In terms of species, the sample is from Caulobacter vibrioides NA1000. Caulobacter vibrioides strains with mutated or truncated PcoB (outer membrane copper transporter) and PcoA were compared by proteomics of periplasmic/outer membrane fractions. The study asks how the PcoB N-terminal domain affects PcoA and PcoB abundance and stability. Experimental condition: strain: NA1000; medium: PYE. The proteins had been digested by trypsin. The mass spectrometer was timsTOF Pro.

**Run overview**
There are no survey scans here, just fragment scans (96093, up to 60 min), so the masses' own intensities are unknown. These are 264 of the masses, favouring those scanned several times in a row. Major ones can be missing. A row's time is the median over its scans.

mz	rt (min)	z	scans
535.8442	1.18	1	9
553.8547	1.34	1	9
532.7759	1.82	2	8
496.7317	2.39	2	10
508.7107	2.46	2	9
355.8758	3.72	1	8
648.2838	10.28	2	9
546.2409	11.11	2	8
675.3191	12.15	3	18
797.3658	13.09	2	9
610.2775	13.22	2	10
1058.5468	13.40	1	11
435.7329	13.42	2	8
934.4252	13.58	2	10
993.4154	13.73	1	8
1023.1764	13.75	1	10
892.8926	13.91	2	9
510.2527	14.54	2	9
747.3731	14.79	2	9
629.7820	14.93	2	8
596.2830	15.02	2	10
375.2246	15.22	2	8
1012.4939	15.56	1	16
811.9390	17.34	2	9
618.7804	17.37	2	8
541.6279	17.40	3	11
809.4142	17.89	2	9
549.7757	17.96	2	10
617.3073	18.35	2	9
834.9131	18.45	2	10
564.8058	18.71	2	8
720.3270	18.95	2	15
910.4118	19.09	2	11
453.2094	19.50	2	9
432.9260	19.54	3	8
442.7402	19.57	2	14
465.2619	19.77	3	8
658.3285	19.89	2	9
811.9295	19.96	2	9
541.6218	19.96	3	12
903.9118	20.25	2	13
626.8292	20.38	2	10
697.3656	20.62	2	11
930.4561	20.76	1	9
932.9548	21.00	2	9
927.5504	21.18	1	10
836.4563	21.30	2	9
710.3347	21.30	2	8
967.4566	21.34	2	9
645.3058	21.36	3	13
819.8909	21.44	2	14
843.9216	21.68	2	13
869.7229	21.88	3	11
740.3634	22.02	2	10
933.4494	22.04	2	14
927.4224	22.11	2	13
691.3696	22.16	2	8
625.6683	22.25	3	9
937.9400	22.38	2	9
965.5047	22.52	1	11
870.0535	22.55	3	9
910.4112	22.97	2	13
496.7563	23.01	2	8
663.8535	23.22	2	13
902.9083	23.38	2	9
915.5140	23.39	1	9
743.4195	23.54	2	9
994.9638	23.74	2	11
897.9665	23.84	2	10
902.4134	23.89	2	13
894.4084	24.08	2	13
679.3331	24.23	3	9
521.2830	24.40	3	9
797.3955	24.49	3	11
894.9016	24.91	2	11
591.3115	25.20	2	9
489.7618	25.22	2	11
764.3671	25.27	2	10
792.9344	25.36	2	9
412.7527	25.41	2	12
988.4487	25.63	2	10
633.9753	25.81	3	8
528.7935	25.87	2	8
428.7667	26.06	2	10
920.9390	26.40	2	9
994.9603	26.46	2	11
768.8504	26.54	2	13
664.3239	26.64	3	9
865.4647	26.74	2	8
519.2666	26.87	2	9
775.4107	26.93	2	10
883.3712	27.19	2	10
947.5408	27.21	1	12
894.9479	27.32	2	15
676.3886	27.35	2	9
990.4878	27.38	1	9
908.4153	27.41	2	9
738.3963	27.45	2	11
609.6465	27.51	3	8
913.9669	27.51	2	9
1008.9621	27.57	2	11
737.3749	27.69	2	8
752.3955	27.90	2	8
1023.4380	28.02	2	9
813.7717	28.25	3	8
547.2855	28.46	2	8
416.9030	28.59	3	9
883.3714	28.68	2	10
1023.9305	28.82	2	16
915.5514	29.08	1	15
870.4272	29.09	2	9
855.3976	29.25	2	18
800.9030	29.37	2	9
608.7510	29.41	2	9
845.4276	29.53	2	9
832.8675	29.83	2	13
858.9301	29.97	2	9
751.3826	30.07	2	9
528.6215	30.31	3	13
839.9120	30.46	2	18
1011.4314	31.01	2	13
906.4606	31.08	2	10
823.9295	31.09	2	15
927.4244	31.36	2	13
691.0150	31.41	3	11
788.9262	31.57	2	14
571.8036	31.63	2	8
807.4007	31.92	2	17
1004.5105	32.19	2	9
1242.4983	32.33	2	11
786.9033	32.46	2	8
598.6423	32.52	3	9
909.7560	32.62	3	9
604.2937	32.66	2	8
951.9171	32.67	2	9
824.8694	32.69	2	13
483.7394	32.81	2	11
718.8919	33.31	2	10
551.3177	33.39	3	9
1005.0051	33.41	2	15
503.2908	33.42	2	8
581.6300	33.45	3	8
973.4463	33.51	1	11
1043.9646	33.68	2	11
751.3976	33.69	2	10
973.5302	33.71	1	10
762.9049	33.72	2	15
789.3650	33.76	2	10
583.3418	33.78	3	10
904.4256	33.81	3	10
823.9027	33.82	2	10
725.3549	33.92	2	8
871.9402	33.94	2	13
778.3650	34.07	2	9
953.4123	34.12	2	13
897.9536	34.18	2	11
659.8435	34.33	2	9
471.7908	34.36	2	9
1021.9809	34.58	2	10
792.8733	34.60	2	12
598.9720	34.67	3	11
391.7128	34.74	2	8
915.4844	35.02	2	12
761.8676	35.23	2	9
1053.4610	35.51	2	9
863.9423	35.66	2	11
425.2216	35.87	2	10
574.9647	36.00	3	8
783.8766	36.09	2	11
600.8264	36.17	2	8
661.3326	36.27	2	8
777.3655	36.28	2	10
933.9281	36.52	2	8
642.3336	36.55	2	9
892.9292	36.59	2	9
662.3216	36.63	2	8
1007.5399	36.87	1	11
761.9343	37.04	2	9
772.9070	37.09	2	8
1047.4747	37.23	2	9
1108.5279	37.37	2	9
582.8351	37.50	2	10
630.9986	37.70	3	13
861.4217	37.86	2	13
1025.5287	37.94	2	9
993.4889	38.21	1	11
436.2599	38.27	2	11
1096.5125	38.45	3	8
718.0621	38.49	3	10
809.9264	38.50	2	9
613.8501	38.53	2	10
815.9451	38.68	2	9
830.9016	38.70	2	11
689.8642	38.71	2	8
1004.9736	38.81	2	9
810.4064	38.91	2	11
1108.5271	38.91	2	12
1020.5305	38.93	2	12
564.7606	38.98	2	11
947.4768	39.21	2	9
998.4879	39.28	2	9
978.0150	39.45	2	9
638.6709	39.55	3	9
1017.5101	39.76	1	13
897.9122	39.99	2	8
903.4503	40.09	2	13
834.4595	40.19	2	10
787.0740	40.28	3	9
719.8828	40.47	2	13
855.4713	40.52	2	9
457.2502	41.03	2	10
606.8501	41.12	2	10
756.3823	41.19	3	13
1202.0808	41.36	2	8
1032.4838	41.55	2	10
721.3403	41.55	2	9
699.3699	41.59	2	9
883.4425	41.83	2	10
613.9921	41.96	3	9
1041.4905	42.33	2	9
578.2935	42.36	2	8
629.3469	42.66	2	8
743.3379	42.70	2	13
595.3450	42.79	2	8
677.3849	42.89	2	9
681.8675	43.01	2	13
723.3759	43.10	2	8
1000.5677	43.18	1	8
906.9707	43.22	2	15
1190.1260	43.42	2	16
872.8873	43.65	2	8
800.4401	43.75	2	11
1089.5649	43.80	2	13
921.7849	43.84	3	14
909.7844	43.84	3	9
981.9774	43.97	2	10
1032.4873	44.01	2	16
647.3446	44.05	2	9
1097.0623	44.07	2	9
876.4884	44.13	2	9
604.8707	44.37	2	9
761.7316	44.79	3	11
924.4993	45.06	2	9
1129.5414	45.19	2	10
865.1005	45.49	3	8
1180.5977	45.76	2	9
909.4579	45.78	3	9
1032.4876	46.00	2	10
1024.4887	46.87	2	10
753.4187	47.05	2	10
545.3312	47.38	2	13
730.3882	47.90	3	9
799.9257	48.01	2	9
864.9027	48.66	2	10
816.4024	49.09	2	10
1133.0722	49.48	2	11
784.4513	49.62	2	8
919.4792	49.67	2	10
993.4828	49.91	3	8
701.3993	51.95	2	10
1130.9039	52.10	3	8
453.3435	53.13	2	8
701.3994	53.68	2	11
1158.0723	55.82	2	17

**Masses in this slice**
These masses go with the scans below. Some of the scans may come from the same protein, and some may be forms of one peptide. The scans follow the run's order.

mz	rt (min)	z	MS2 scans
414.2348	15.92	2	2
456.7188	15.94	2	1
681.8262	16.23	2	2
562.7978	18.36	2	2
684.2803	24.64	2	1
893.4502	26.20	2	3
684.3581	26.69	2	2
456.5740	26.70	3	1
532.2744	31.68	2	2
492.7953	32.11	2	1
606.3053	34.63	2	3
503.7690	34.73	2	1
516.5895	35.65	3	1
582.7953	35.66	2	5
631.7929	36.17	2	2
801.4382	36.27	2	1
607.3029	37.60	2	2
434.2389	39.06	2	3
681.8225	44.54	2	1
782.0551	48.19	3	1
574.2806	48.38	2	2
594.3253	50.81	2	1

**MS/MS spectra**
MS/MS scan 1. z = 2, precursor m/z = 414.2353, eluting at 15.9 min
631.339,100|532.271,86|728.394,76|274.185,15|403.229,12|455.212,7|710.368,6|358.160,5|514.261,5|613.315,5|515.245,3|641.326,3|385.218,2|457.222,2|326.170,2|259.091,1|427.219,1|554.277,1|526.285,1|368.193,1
Candidate peptides:
1. VPVEEVR 99%
Protein: Succinyl-diaminopimelate desuccinylase (dapE, B8GYE7)
Annotated peaks: internal-EE 259.091, y_2 274.185, internal-PVE 326.170, internal-VEE 358.160, y_3-H2O 385.218, y_3 403.229, internal-PVEE 455.212, y_4-H2O 514.261, y_4-NH3 515.245, a_5 526.285, y_4 532.271, b_5 554.277, y_5 631.339, y_6 728.394

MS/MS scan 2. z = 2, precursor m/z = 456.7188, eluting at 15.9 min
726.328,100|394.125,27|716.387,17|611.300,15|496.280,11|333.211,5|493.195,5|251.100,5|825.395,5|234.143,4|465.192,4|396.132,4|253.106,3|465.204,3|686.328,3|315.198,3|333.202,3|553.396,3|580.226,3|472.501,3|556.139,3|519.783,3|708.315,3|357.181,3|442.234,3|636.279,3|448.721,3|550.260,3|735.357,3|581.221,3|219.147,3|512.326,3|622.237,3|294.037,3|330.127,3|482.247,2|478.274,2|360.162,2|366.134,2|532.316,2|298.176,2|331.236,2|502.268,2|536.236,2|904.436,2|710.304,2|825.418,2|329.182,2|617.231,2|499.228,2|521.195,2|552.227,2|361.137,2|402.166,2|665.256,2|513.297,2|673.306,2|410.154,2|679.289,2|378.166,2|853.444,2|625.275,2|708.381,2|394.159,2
Candidate peptides:
1. SVDDYVSK 99%
Protein: Pyocin large subunit family protein (CCNA_03826, A0A0H3CE66)
Annotated peaks: y_2 234.143, y_3-H2O 315.198, internal-VDD 330.127, y_3 333.211, internal-DYV 378.166, internal-DDY 394.125, internal-DYVS 465.192, a_5 552.227, b_5 580.226, y_5 611.300, b_6 679.289, y_6-H2O 708.315, y_6 726.328, y_7 825.395

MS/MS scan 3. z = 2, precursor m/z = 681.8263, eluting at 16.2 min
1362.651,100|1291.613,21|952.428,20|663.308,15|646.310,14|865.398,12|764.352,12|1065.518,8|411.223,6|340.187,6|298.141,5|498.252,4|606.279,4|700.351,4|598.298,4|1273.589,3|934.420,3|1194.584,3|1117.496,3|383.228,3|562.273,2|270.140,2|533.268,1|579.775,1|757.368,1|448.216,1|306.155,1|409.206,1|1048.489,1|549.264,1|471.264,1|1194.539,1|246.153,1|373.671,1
Candidate peptides:
1. APELSTTGGTSDAR 99%
Protein: Succinyl-diaminopimelate desuccinylase (dapE, B8GYE7)
Annotated peaks: y_2 246.153, a_3 270.140, b_3 298.141, internal-PEL 340.187, y_8-H2O++ 373.671, a_4 383.228, b_4 411.223, y_4 448.216, b_5 498.252, y_11++ 533.268, y_5 549.264, y_6 606.279, y_13++ 646.310, y_7 663.308, b_7 700.351, b_8 757.368, y_8 764.352, y_9 865.398, y_10-H2O 934.420, y_10 952.428, y_11-NH3 1048.489, y_11 1065.518, b_12 1117.496, y_12 1194.539, y_13-H2O 1273.589, y_13 1291.613, precursor 1362.651

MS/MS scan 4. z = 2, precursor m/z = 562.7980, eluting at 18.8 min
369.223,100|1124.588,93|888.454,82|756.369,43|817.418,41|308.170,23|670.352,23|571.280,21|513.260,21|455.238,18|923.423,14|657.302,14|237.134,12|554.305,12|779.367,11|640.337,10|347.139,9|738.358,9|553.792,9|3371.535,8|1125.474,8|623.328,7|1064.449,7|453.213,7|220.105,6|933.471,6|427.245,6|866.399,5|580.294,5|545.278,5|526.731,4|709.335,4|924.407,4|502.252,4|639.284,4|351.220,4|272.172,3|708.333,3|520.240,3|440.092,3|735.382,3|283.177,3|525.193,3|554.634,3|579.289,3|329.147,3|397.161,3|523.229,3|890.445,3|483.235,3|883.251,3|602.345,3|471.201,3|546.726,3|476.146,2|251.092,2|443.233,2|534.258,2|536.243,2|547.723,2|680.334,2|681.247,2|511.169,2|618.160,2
Candidate peptides:
1. VHAFVSDPPR 99%
Protein: Pyocin large subunit family protein (CCNA_03826, A0A0H3CE66)
Annotated peaks: b_2 237.134, y_2 272.172, b_3 308.170, y_3 369.223, a_4 427.245, b_4 455.238, y_9++ 513.260, precursor-H2O++ 553.792, b_5 554.305, y_5 571.280, b_6-H2O 623.328, y_6 670.352, b_7-H2O 738.358, b_7 756.369, y_7 817.418, y_8 888.454, precursor 1124.588
Looks chimeric with: AMGSAEEFQR (2+), giving b_4 347.139, y_4 579.289, y_5 708.333, y_6 779.367, y_7 866.399, y_8 923.423

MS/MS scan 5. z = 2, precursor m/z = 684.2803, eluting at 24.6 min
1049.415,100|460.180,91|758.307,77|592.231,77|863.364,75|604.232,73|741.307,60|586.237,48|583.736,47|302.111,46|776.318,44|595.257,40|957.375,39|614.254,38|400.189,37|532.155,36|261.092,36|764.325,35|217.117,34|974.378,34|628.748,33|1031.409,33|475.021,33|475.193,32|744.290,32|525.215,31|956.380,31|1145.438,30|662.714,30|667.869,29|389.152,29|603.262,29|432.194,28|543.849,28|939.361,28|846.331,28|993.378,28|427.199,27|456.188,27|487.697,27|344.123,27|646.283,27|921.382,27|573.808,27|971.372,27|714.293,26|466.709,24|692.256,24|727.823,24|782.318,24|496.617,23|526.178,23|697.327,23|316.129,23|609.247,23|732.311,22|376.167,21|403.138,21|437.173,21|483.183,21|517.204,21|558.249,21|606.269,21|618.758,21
Candidate peptides:
1. EMTGGQTASEGWGG 90%
Protein: Uncharacterized protein (CCNA_02676, A0A0H3CAD5)
Annotated peaks: b_2 261.092, b_3-H2O 344.123, y_4 376.167, internal-SEGW 460.180, b_6-H2O 586.237, y_6 592.231, b_6 604.232, b_8-H2O 758.307, y_8 764.325, b_8 776.318, b_9-NH3 846.331, b_9 863.364, b_10-H2O 974.378, b_11-H2O 1031.409, b_11 1049.415

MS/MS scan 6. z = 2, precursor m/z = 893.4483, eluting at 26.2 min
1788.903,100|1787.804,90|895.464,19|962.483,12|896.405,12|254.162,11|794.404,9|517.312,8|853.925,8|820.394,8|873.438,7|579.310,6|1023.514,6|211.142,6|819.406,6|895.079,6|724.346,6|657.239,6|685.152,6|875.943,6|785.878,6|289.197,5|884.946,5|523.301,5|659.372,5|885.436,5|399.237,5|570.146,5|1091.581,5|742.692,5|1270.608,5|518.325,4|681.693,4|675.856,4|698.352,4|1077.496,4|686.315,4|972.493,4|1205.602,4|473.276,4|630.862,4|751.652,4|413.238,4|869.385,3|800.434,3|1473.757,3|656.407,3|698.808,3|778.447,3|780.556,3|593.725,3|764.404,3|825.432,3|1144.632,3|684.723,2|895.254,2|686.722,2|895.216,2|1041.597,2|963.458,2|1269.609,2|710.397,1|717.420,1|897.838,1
Candidate peptides:
1. RPSVTPADAGAMDTLQR 90%
Protein: Succinyl-diaminopimelate desuccinylase (dapE, B8GYE7)
Annotated peaks: b_2 254.162, y_3-NH3 399.237, y_4 517.312, b_5-H2O 523.301, y_8-H2O 873.438, precursor-NH3++ 884.946, b_9 895.464, y_9 962.483, b_11 1023.514, y_10 1077.496, b_13 1269.609

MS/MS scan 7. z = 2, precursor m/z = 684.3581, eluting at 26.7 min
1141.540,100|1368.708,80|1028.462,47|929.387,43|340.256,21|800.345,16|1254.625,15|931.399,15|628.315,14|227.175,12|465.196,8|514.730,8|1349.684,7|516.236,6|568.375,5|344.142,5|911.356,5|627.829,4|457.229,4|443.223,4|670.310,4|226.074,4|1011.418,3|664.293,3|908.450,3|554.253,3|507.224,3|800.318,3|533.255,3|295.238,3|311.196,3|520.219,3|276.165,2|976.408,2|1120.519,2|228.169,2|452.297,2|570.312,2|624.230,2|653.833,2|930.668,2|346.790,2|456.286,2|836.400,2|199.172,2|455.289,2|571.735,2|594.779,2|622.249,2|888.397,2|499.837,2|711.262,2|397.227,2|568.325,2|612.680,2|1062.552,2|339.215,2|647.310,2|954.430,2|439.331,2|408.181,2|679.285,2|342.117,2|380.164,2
Candidate peptides:
1. ILLVEDNQHMR 99%
Protein: Two-component receiver protein CleE (cleE, A0A0H3CCP9)
Annotated peaks: b_2 227.175, b_3 340.256, internal-VED 344.142, internal-NQH 380.164, b_4 439.331, y_3 443.223, internal-LLVE 455.289, internal-LVED 457.229, y_7++ 465.196, y_8++ 514.730, y_4-NH3 554.253, b_5 568.375, y_6 800.345, y_7 929.387, y_8-NH3 1011.418, y_8 1028.462, b_9 1062.552, y_9 1141.540, y_10 1254.625

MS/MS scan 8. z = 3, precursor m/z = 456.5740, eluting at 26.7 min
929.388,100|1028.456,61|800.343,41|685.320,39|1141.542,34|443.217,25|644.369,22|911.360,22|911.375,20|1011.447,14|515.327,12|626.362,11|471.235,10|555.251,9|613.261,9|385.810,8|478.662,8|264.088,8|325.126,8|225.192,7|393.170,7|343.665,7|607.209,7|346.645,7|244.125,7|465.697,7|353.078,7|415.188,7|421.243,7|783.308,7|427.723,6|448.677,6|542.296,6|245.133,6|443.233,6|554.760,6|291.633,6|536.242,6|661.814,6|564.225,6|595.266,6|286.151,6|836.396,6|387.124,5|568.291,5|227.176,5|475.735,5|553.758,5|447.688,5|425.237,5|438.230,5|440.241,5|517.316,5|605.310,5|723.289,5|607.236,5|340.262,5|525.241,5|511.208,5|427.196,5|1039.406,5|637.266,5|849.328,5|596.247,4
Same neutral mass as scan 7, at another charge and at about the same time. Shared peaks include scan 7's b_2, b_3, y_3, y_6, y_7, y_8 and y_9.
Candidate peptides:
1. ILLVEDNQHMR 99%
Protein: Two-component receiver protein CleE (cleE, A0A0H3CCP9)
Annotated peaks: b_2 227.176, b_3 340.262, y_3 443.217, internal-NQHM 511.208, y_5 685.320, y_6 800.343, y_7-H2O 911.375, y_7 929.388, y_8 1028.456, y_9 1141.542

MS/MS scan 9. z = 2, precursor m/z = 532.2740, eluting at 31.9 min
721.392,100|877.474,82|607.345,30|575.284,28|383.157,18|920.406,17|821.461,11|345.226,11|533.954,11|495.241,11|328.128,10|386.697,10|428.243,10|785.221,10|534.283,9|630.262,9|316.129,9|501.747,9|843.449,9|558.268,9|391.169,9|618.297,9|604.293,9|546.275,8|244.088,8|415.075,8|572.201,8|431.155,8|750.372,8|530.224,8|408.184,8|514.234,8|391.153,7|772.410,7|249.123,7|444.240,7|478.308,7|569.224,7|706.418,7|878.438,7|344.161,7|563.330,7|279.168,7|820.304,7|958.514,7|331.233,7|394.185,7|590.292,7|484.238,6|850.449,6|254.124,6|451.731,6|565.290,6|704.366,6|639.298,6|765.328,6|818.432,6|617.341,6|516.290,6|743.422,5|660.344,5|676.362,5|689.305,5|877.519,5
Candidate peptides:
1. DAGVNEFLAK 99%
Protein: Two-component receiver protein CleE (cleE, A0A0H3CCP9)
Annotated peaks: b_3 244.088, y_3 331.233, y_4 478.308, b_6-NH3 569.224, y_5 607.345, y_6-NH3 704.366, y_6 721.392, y_8 877.474

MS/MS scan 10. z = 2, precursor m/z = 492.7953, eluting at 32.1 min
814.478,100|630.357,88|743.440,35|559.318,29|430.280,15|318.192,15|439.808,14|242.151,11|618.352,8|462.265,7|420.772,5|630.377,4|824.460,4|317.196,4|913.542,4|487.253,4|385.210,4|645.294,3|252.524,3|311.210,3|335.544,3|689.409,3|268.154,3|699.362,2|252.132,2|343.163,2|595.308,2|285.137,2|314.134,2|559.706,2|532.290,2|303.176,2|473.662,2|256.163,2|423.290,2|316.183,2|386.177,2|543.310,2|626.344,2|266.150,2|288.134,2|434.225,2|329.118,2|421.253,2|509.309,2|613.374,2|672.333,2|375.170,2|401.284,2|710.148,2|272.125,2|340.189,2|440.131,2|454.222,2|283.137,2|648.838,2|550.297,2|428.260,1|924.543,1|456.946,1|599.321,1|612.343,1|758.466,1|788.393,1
Candidate peptides:
1. AVALAEIAAR 99%
Protein: Rrf2 family protein (CCNA_01942, A0A0H3C7T4)
Annotated peaks: b_3 242.151, internal-ALA 256.163, y_3 317.196, internal-ALAE 385.210, y_4 430.280, y_5 559.318, y_6-H2O 612.343, y_6 630.357, y_7 743.440, y_8 814.478, y_9 913.542

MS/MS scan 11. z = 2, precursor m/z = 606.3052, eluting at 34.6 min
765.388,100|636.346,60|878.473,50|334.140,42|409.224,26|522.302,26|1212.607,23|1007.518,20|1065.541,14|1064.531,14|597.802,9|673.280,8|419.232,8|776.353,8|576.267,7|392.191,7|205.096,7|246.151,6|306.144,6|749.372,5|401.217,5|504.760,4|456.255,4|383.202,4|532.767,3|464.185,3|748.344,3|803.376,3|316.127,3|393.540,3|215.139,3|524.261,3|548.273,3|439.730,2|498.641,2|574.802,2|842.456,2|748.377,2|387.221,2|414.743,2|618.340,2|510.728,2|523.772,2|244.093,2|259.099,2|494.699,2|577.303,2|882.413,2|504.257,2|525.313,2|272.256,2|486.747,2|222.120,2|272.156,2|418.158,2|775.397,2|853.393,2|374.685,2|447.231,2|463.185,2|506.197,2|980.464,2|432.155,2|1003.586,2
Candidate peptides:
1. FGEIENLYAR 99%
Protein: Succinyl-diaminopimelate desuccinylase (dapE, B8GYE7)
Annotated peaks: b_2 205.096, internal-EN 244.093, a_3 306.144, b_3-H2O 316.127, b_3 334.140, y_6-NH3++ 374.685, y_6++ 383.202, y_3-NH3 392.191, y_3 409.224, b_4 447.231, y_8++ 504.257, y_4 522.302, y_9-H2O++ 523.772, y_9-NH3++ 524.261, y_9++ 532.767, a_5 548.273, b_5 576.267, precursor-NH3++ 597.802, y_5 636.346, b_6-NH3 673.280, y_6-NH3 748.377, y_6 765.388, y_7 878.473, y_8 1007.518, y_9 1064.531, y_9 M+1 1065.541

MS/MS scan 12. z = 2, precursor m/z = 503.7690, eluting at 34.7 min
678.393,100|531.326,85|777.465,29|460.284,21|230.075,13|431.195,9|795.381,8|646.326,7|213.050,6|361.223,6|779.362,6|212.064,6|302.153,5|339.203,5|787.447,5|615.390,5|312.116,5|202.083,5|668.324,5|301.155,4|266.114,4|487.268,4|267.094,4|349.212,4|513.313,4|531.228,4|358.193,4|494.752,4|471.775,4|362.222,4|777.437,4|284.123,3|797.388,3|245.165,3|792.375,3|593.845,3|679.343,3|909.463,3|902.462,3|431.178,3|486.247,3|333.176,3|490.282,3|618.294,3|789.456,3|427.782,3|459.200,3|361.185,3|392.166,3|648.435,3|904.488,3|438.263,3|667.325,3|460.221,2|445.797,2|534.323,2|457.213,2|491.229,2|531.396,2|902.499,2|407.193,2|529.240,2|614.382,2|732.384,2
Candidate peptides:
1. DNVFAVVSR 99%
Protein: Pyocin large subunit family protein (CCNA_03826, A0A0H3CE66)
Annotated peaks: a_2 202.083, b_2-H2O 212.064, b_2-NH3 213.050, b_2 230.075, a_3 301.155, b_3-NH3 312.116, internal-NVF 361.185, y_3 361.223, y_4 460.284, y_5-H2O 513.313, b_5-H2O 529.240, y_5 531.326, b_6 646.326, y_6 678.393, y_7 777.465

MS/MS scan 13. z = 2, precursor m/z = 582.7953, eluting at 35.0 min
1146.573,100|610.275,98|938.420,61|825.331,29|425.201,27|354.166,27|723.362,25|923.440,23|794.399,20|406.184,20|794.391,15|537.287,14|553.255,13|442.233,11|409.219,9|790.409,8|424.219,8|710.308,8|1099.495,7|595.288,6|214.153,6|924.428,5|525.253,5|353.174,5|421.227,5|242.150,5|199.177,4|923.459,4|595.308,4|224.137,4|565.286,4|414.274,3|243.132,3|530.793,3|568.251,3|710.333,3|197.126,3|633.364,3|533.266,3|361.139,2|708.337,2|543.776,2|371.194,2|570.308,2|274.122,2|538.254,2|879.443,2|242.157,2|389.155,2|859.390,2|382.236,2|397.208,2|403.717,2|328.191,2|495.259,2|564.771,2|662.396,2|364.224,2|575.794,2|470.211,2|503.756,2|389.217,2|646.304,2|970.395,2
Candidate peptides:
1. QLEALGFAC[Carbamidomethyl]R 99%
Protein: Succinyl-diaminopimelate desuccinylase (dapE, B8GYE7)
Annotated peaks: a_2 214.153, b_2-H2O 224.137, b_2 242.150, internal-LE 243.132, b_3-NH3 354.166, b_3 371.194, y_3-NH3 389.155, internal-ALGF 389.217, y_3 406.184, b_4-H2O 424.219, b_4-NH3 425.201, b_4 442.233, y_4 553.255, b_6-NH3 595.308, y_5 610.275, y_6 723.362, y_7 794.399, y_8 923.440

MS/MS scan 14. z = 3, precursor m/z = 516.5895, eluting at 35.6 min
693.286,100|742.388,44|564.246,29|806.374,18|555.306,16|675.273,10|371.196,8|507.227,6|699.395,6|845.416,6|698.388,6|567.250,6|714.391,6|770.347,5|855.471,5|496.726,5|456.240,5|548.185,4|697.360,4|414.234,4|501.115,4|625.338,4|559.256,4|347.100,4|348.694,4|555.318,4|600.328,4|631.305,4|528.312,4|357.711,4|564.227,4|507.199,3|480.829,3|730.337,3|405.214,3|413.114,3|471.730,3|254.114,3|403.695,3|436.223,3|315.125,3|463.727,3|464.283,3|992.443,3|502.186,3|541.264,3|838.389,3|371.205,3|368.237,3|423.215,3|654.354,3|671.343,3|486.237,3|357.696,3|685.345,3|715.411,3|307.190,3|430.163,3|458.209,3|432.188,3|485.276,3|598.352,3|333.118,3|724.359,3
Candidate peptides:
1. GKDLAAWIEGEC[Carbamidomethyl]AK 99%
Protein: Succinyl-diaminopimelate desuccinylase (dapE, B8GYE7)
Annotated peaks: y_4++ 254.114, internal-GEC[Carbamidomethyl] 347.100, internal-AWI 371.205, y_7++ 403.695, b_4 414.234, b_5 485.276, internal-WIEG 486.237, y_8++ 496.726, y_4 507.227, y_10-NH3++ 559.256, y_5 564.246, y_6-H2O 675.273, y_6 693.286, a_7 714.391, b_7 742.388, y_7 806.374, b_8 855.471, y_8 992.443

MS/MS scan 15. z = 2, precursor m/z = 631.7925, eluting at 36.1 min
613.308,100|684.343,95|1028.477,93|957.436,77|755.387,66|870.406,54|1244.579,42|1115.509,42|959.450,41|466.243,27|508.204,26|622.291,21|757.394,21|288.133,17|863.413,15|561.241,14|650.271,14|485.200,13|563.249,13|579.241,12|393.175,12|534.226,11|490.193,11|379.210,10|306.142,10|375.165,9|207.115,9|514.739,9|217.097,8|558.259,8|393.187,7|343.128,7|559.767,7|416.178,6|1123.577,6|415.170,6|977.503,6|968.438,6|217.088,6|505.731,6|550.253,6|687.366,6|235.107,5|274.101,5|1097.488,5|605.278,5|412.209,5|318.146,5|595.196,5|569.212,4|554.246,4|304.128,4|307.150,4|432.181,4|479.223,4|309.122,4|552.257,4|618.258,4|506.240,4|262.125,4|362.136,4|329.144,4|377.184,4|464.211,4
Candidate peptides:
1. FSASDAAFSGFR 99%
Protein: Uncharacterized protein (CCNA_02676, A0A0H3CAD5)
Annotated peaks: a_2 207.115, b_2-H2O 217.097, b_2 235.107, internal-ASD 274.101, b_3-H2O 288.133, b_3 306.142, b_4-H2O 375.165, y_3 379.210, b_4 393.175, y_4 466.243, y_9++ 479.223, b_5-H2O 490.193, y_10-H2O++ 505.731, y_10-NH3++ 506.240, b_5 508.204, y_10++ 514.739, y_11++ 558.259, b_6 579.241, y_5 613.308, b_7 650.271, y_6 684.343, y_7 755.387, y_8 870.406, y_9 957.436, y_10 1028.477, y_11-H2O 1097.488, y_11 1115.509

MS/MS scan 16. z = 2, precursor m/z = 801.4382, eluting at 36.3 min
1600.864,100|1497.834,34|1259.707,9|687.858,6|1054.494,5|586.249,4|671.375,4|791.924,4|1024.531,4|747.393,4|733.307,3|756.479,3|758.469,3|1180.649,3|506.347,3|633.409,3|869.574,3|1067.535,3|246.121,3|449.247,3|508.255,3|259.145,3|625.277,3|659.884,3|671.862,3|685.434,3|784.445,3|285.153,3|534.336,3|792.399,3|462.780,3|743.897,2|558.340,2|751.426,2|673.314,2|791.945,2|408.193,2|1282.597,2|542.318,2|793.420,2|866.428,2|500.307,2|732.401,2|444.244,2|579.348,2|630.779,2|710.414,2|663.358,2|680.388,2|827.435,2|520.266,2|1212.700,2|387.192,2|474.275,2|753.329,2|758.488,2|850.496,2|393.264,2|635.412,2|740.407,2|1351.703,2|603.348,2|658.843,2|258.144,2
Candidate peptides:
1. DAGVNEFLAKPITAR 90%
Protein: Two-component receiver protein CleE (cleE, A0A0H3CCP9)
Annotated peaks: y_9-NH3++ 500.307, b_6 586.249, y_12-NH3++ 671.375, y_6 685.434, b_7 733.307, y_7 756.479, y_8 869.574, y_11 1259.707

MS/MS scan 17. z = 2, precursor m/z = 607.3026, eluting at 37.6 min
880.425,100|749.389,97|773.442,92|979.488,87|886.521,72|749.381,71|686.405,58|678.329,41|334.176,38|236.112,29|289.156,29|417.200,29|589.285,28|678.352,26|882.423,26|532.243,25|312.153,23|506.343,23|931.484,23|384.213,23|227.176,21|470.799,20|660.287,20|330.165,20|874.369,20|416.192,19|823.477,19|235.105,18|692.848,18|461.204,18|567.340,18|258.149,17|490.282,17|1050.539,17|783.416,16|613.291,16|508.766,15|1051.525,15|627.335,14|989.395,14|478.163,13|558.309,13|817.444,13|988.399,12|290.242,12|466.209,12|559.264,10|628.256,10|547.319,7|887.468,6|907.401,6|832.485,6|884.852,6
Candidate peptides:
1. YAVMAMTDLAK 99%
Protein: Rrf2 family protein (CCNA_01942, A0A0H3C7T4)
Annotated peaks: b_2 235.105, internal-TDL 330.165, b_3 334.176, internal-MTDL 461.204, y_5 547.319, y_6 678.352, y_7 749.389, y_8 880.425, y_9 979.488, y_10 1050.539

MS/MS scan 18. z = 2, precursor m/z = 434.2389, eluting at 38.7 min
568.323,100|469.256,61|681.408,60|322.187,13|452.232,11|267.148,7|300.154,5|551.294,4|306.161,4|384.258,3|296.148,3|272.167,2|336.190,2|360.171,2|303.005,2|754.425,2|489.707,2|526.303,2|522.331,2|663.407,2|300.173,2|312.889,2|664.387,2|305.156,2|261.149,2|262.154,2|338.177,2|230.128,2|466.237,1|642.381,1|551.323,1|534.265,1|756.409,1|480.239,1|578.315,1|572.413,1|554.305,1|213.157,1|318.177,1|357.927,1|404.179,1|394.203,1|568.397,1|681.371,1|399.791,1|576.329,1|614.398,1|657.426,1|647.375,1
Candidate peptides:
1. GEIVFFR 99%
Protein: Uncharacterized protein (CCNA_02676, A0A0H3CAD5)
Annotated peaks: b_3 300.154, y_2 322.187, y_3-NH3 452.232, y_3 469.256, y_4-NH3 551.294, y_4 568.323, y_5-NH3 664.387, y_5 681.408

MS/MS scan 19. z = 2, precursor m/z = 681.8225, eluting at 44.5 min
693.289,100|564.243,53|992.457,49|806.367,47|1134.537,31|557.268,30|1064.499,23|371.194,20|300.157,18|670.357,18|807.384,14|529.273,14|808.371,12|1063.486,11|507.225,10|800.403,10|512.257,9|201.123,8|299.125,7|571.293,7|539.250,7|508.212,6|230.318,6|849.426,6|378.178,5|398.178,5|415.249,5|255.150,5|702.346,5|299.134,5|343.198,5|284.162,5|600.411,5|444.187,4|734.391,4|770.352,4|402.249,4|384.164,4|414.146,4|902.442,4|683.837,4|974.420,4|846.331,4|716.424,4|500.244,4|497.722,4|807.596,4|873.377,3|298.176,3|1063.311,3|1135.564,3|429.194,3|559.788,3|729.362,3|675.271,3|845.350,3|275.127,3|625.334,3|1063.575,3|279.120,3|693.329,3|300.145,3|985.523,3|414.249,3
Against scan 14, this peptide measures about 185.12 Da lighter. Shared peaks include that scan's y_4, y_5, y_6, y_7 and y_8. Shifted by that mass: scan 14's b_5 to 300.157 (b_3 here), b_7 to 557.268 (b_5 here), b_8 to 670.357 (b_6 here).
Candidate peptides:
1. DLAAWIEGEC[Carbamidomethyl]AK 99%
Protein: Succinyl-diaminopimelate desuccinylase (dapE, B8GYE7)
Annotated peaks: a_2 201.123, b_3 300.157, a_4 343.198, b_4 371.194, y_3 378.178, y_4 507.225, b_5 557.268, y_5 564.243, b_6 670.357, y_6-H2O 675.271, y_6 693.289, y_7 806.367, y_8 992.457, y_9 1063.486, y_10 1134.537

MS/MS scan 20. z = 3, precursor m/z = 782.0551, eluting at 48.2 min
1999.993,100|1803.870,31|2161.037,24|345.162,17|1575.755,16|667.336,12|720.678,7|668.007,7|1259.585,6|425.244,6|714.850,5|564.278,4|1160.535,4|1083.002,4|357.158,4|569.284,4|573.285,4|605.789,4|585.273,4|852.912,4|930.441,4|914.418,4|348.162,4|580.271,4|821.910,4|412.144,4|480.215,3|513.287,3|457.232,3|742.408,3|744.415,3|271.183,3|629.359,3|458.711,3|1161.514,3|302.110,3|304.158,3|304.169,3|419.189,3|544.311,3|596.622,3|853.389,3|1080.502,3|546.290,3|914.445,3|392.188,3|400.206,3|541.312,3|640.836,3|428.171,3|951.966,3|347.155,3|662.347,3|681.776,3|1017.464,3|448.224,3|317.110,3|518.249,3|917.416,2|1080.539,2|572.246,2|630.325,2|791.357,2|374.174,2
Candidate peptides:
1. ALC[Carbamidomethyl]PVVEFGLVGSTMHQVDER 99%
Protein: Succinyl-diaminopimelate desuccinylase (dapE, B8GYE7)
Annotated peaks: y_2 304.158, b_3 345.162, internal-C[Carbamidomethyl]PV 357.158, y_6++ 392.188, y_3 419.189, y_4 518.249, y_10++ 580.271, y_18+++ 667.336, y_13++ 714.850, y_19+++ 720.678, y_15++ 852.912, y_7 914.418, y_17++ 951.966, y_19++ 1080.502, y_14 1575.755, y_16 1803.870, y_18 1999.993

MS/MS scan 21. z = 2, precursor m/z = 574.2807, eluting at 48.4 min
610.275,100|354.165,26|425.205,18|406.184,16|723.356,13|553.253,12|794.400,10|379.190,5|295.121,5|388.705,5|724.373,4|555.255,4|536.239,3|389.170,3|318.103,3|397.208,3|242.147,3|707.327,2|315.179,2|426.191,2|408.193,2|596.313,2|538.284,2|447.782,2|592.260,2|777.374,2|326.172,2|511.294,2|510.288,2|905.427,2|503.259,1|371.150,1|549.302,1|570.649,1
Against scan 13, this peptide measures about 17.03 Da lighter. The peaks in common include scan 13's y_3, y_4, y_5, y_6 and y_7. Shifted by that mass: that scan's b_3 to 354.165, b_4 to 425.205.
Candidate peptides:
1. [Gln->pyro-Glu]-QLEALGFAC[Carbamidomethyl]R 99%
Protein: Succinyl-diaminopimelate desuccinylase (dapE, B8GYE7)
Annotated peaks: internal-ALG 242.147, a_3 326.172, b_3 354.165, a_4 397.208, y_3 406.184, b_4 425.205, a_5 510.288, b_5 538.284, y_4 553.253, y_5 610.275, y_6 723.356, b_7-H2O 724.373, y_7-NH3 777.374, y_7 794.400, y_8-H2O 905.427

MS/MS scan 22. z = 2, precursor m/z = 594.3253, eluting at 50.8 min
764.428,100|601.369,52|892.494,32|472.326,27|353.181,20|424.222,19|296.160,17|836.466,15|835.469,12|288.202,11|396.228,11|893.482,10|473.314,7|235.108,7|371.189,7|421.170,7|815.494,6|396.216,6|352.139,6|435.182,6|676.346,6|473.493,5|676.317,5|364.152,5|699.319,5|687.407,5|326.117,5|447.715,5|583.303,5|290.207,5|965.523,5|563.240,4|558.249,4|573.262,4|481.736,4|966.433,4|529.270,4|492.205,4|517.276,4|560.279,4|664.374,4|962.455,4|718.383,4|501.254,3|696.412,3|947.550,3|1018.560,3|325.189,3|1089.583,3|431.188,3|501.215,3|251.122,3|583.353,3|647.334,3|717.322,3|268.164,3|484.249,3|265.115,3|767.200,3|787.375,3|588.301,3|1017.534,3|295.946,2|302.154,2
Candidate peptides:
1. [Gln->pyro-Glu]-QLAGAYEALIR 99%
Protein: Succinyl-diaminopimelate desuccinylase (dapE, B8GYE7)
Annotated peaks: internal-AY 235.108, a_3 268.164, y_2 288.202, b_3 296.160, a_4 325.189, b_4 353.181, internal-AYE 364.152, a_5 396.228, internal-GAYE 421.170, b_5 424.222, y_4 472.326, y_5-H2O 583.353, y_5 601.369, y_6 764.428, b_8 787.375, y_7 835.469, y_8 892.494

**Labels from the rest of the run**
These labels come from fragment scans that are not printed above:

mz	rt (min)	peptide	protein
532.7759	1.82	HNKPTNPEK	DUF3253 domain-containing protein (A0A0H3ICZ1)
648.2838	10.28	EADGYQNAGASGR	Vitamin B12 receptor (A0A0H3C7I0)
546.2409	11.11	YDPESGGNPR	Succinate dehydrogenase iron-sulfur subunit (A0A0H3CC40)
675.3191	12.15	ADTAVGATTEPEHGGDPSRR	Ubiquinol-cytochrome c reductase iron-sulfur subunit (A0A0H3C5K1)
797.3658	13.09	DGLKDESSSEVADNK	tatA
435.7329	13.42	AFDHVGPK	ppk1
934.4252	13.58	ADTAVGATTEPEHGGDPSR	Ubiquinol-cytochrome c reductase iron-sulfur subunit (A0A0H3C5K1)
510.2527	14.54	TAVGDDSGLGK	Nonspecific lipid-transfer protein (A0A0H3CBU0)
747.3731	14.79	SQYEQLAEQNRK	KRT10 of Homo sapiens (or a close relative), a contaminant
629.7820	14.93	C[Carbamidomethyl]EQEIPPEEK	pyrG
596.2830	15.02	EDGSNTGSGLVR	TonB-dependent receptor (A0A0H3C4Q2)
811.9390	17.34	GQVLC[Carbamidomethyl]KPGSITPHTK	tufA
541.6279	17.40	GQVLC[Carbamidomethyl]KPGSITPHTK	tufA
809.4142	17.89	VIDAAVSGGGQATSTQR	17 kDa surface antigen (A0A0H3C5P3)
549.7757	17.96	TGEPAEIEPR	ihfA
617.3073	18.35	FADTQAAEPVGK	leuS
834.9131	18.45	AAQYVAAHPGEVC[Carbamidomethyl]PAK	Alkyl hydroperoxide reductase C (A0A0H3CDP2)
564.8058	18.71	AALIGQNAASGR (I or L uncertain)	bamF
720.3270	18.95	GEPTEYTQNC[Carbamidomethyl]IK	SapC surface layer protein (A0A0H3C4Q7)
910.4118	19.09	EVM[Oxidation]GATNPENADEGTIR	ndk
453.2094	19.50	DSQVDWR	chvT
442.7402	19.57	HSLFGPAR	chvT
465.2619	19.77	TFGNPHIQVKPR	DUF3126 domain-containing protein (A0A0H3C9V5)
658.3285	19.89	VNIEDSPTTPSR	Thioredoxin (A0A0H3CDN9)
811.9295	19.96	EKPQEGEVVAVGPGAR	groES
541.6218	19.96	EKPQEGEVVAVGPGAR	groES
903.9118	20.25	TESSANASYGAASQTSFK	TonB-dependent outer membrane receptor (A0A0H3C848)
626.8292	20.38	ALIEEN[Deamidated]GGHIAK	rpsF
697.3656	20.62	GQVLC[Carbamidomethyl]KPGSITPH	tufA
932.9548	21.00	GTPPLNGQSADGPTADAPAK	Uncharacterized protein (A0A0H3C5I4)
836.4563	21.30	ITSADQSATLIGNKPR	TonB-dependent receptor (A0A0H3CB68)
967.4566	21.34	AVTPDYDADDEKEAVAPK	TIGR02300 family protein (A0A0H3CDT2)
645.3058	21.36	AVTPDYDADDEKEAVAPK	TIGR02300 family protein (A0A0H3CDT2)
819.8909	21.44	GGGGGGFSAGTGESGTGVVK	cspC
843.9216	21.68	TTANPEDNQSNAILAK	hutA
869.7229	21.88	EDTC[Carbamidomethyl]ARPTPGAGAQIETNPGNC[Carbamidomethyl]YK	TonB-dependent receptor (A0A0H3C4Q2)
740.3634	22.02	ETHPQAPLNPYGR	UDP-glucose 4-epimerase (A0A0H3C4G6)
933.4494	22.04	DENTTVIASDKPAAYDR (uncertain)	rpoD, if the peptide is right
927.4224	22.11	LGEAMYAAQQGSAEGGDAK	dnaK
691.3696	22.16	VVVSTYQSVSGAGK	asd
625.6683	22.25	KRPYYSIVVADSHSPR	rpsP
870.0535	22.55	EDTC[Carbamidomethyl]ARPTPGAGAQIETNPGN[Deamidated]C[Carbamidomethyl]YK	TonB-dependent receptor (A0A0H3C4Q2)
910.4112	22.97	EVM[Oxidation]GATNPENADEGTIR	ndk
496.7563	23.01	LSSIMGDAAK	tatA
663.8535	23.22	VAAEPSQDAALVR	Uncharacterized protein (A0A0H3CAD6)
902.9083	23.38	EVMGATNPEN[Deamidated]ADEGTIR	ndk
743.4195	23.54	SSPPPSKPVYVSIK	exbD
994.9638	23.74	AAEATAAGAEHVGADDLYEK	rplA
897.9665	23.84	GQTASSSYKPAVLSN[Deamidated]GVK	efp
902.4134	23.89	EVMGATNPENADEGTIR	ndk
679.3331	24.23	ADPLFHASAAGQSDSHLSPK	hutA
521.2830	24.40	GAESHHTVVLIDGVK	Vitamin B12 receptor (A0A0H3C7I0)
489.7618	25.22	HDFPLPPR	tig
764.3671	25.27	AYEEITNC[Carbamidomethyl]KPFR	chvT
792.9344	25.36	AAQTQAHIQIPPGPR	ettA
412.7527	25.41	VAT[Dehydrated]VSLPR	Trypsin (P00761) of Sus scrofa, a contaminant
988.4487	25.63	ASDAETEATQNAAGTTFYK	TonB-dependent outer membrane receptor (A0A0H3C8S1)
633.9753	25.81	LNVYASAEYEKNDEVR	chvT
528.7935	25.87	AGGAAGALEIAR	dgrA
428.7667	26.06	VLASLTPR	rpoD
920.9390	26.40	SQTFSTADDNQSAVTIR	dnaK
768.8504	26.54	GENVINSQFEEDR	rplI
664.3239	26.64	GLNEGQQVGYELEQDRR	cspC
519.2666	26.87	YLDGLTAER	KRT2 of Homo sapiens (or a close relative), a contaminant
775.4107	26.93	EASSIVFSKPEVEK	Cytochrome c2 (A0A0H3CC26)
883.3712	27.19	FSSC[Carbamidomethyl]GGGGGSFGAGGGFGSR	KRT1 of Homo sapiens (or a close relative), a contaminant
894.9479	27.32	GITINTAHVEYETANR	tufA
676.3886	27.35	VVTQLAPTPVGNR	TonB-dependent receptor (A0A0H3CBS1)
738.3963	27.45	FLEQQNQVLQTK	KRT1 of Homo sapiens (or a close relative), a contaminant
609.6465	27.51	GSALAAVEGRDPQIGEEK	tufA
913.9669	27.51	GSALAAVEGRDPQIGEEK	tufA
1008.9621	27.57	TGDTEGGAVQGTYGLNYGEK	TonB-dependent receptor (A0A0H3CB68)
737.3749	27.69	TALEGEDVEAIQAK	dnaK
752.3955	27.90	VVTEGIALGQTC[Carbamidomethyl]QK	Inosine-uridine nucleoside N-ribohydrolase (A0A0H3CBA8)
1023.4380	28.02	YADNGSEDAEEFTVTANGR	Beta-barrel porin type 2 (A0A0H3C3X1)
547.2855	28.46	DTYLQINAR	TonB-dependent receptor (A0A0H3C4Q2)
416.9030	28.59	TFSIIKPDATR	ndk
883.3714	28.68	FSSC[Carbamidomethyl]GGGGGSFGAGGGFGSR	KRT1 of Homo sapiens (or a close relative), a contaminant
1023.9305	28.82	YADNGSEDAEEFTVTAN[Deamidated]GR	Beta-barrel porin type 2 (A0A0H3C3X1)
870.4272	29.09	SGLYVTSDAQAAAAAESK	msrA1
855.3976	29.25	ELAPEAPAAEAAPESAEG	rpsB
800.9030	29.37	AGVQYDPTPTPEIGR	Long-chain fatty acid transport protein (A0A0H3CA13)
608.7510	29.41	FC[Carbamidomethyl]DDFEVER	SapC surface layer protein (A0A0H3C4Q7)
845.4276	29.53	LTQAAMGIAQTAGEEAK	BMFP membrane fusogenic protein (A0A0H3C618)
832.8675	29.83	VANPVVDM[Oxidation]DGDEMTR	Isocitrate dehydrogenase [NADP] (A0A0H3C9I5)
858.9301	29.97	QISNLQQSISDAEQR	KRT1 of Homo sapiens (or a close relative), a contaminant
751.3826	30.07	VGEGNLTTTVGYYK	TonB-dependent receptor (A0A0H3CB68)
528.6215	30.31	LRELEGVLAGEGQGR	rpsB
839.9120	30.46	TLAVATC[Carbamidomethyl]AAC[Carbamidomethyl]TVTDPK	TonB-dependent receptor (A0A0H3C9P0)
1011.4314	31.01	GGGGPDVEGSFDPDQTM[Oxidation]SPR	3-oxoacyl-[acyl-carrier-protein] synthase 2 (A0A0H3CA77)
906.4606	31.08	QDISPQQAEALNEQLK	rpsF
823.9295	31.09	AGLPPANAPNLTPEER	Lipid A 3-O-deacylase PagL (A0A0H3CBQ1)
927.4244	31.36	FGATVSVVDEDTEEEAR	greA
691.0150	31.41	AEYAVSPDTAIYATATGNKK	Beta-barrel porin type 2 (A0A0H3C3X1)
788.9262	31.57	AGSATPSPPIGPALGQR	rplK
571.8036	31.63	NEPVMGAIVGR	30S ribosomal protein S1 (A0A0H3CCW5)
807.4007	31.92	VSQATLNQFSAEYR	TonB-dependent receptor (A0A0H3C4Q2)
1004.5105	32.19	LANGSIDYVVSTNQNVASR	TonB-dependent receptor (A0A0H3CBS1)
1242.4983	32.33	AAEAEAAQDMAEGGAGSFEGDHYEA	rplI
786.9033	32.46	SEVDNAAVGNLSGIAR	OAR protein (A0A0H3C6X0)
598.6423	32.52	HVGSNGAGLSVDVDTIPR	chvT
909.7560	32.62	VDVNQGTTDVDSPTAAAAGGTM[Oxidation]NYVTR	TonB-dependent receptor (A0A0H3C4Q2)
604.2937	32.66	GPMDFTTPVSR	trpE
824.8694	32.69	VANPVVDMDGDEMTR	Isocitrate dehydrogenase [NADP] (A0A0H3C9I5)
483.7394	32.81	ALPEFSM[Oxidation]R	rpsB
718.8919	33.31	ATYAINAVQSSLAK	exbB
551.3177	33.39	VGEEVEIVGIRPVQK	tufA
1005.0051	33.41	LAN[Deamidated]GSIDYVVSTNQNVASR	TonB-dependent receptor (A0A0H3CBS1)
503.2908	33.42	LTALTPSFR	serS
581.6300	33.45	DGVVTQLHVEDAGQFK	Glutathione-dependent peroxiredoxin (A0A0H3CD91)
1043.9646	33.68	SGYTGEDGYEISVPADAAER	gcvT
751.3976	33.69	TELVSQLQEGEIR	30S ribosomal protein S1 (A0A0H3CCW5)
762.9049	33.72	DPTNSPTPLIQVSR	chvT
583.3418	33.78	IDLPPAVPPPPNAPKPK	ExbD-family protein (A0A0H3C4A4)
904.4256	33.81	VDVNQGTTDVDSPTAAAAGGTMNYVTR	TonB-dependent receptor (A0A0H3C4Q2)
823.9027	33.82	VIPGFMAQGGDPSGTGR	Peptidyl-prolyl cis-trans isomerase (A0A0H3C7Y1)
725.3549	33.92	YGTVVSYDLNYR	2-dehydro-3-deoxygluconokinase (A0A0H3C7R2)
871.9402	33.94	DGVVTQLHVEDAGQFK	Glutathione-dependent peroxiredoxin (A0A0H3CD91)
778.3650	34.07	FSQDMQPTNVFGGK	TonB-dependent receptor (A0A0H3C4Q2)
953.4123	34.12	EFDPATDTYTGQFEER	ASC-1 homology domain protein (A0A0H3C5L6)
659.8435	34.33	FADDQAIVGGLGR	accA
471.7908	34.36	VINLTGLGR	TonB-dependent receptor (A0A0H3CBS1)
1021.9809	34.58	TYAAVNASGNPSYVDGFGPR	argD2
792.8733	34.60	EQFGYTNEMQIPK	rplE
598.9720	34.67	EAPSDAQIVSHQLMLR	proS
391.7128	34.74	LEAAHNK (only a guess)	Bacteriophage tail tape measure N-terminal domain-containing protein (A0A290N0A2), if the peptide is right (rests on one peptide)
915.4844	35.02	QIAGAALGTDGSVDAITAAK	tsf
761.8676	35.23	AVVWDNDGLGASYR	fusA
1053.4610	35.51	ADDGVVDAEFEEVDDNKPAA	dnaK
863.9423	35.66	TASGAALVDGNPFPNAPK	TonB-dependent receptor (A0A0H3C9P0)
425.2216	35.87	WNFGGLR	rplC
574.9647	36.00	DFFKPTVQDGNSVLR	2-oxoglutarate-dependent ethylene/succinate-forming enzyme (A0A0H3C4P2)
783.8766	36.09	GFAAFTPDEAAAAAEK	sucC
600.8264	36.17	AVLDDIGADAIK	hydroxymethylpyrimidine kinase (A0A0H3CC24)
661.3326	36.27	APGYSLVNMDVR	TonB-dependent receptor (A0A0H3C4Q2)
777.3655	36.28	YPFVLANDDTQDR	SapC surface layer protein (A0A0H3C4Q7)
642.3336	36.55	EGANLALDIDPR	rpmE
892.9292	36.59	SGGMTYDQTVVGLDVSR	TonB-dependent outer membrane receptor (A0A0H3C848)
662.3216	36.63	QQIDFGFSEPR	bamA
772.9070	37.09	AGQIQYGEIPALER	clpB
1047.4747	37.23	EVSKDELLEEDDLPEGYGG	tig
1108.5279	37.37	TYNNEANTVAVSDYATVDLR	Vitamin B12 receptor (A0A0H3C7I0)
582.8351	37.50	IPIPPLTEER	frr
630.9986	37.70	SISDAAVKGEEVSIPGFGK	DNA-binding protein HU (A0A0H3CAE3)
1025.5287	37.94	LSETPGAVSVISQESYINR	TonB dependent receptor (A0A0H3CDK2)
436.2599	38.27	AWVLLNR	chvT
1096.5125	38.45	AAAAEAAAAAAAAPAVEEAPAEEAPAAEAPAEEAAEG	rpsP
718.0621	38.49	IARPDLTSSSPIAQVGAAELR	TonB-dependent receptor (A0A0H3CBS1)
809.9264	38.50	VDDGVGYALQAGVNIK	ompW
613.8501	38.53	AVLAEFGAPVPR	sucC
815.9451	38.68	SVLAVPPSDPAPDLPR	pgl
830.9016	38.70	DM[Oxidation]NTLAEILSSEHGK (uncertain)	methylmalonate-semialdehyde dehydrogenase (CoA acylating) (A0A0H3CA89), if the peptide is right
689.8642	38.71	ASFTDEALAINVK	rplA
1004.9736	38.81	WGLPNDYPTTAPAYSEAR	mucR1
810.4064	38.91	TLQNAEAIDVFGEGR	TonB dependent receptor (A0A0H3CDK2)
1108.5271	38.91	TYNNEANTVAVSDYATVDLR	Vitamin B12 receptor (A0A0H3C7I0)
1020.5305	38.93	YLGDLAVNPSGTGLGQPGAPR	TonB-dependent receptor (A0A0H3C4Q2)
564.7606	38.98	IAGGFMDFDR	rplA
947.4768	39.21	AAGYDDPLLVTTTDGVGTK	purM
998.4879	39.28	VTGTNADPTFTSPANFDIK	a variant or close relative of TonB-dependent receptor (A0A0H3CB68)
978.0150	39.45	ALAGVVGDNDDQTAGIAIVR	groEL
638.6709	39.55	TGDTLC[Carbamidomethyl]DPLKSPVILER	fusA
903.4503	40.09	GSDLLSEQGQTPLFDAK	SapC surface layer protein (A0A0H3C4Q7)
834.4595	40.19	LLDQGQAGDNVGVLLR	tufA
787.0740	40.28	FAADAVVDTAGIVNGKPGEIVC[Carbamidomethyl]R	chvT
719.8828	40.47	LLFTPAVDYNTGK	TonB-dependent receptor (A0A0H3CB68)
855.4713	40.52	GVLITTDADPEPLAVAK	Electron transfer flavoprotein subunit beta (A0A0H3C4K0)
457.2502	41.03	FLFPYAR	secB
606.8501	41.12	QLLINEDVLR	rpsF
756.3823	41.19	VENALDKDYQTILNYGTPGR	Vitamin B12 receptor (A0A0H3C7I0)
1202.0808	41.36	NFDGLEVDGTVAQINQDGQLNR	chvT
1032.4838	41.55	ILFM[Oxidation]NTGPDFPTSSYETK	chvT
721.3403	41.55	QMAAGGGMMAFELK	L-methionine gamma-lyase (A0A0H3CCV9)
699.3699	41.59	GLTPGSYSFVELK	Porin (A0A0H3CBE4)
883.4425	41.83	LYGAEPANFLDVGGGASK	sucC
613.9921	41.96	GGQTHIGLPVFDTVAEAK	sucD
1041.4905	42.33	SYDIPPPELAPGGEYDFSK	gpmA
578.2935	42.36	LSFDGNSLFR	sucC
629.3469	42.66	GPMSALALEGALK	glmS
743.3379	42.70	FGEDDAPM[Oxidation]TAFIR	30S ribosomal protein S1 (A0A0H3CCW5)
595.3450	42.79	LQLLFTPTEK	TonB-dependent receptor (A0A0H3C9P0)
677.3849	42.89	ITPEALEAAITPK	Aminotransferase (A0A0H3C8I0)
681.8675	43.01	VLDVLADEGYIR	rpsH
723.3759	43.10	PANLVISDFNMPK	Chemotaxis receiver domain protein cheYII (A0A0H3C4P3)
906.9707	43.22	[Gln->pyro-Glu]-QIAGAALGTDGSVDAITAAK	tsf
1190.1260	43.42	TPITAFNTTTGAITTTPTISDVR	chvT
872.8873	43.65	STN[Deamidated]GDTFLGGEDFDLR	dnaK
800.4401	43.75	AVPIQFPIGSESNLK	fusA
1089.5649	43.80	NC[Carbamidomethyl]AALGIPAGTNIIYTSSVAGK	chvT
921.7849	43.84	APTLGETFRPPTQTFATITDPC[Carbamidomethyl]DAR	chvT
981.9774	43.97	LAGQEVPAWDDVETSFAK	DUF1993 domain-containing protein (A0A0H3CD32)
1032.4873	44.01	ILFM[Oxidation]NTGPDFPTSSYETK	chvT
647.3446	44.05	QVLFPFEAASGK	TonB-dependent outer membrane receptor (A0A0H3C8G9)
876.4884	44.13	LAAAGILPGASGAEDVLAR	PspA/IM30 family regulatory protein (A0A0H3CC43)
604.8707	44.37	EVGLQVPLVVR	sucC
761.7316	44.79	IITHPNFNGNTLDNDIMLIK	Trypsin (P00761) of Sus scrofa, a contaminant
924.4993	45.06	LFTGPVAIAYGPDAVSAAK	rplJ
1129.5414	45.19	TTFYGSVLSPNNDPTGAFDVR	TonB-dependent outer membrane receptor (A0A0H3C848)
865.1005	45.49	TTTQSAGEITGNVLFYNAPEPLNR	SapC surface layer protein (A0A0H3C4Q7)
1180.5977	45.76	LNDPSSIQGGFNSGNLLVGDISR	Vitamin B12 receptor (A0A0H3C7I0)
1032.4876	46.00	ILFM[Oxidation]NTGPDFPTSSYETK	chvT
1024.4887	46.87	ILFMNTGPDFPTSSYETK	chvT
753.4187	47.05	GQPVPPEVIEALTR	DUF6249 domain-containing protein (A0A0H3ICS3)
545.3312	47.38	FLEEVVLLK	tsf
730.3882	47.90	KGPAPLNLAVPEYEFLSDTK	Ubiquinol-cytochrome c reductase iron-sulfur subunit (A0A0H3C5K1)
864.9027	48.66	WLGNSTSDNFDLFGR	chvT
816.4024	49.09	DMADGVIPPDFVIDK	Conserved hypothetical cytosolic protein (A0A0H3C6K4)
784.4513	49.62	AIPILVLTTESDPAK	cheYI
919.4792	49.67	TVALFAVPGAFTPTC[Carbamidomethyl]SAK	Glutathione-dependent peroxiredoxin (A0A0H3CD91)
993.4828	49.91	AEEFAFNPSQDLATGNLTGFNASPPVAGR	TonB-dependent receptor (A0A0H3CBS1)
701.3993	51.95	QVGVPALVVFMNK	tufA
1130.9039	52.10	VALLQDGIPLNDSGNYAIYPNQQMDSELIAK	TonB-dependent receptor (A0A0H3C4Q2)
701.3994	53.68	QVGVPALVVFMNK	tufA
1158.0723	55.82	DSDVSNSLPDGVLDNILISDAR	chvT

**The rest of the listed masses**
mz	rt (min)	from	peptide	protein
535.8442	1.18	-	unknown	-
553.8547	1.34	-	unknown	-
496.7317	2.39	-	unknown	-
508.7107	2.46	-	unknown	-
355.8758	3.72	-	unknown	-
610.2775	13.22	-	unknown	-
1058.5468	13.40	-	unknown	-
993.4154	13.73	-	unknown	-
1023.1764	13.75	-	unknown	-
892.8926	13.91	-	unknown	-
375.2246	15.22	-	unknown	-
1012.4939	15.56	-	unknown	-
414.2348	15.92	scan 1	VPVEEVR	dapE
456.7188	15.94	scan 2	SVDDYVSK	Pyocin large subunit family protein (A0A0H3CE66)
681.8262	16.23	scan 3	APELSTTGGTSDAR	dapE
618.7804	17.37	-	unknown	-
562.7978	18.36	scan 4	VHAFVSDPPR	Pyocin large subunit family protein (A0A0H3CE66)
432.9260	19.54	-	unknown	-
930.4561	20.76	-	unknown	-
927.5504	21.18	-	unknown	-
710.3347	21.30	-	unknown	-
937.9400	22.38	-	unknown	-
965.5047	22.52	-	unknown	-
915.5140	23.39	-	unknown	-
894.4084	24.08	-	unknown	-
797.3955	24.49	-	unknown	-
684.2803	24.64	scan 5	EMTGGQTASEGWGG	Uncharacterized protein (A0A0H3CAD5)
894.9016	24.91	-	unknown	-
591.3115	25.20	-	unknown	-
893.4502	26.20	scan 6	RPSVTPADAGAMDTLQR	dapE
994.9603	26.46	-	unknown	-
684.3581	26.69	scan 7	ILLVEDNQHMR	cleE
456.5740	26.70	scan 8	ILLVEDNQHMR	cleE
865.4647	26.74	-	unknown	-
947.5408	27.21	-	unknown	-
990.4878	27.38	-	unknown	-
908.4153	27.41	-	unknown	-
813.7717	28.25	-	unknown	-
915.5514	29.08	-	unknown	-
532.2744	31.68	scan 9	DAGVNEFLAK	cleE
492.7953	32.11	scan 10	AVALAEIAAR	Rrf2 family protein (A0A0H3C7T4)
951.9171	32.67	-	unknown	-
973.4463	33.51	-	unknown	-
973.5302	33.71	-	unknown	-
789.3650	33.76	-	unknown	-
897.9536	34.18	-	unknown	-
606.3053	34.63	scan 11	FGEIENLYAR	dapE
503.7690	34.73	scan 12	DNVFAVVSR	Pyocin large subunit family protein (A0A0H3CE66)
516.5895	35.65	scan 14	GKDLAAWIEGEC[Carbamidomethyl]AK	dapE
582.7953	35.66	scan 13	QLEALGFAC[Carbamidomethyl]R	dapE
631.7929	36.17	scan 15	FSASDAAFSGFR	Uncharacterized protein (A0A0H3CAD5)
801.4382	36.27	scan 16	DAGVNEFLAKPITAR	cleE
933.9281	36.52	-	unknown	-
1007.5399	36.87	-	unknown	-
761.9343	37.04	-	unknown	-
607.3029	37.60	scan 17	YAVMAMTDLAK	Rrf2 family protein (A0A0H3C7T4)
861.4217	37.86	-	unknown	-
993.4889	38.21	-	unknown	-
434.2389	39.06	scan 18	GEIVFFR	Uncharacterized protein (A0A0H3CAD5)
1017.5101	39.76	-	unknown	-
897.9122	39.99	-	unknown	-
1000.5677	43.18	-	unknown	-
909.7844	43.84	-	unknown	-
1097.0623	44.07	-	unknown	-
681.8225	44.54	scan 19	DLAAWIEGEC[Carbamidomethyl]AK	dapE
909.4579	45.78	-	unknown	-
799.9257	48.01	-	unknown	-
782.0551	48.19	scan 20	ALC[Carbamidomethyl]PVVEFGLVGSTMHQVDER	dapE
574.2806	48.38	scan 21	[Gln->pyro-Glu]-QLEALGFAC[Carbamidomethyl]R	dapE
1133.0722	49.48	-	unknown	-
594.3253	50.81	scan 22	[Gln->pyro-Glu]-QLAGAYEALIR	dapE
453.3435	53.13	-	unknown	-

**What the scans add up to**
- Scans 1, 3, 6, 11, 13, 14, 19, 20, 21 and 22: 9 peptides of Succinyl-diaminopimelate desuccinylase (dapE, B8GYE7). These scans cover residues 23-49, 53-62, 269-282, 324-337 and 341-379 of its 386 residues.
- Scans 2, 4 and 12: 3 peptides of Pyocin large subunit family protein (CCNA_03826, A0A0H3CE66). These scans cover residues 99-116 and 135-143 of its 184 residues.
- Scans 5, 15 and 18: 3 peptides of Uncharacterized protein (CCNA_02676, A0A0H3CAD5). These scans cover residues 4-15, 184-190 and 285-298 of its 298 residues.
- Scans 7, 8, 9 and 16: 3 peptides of Two-component receiver protein CleE (cleE, A0A0H3CCP9). These scans cover residues 8-18 and 102-116 of its 180 residues.
- Scans 10 and 17: 2 peptides of Rrf2 family protein (CCNA_01942, A0A0H3C7T4). These scans cover residues 9-19 and 28-37 of its 158 residues.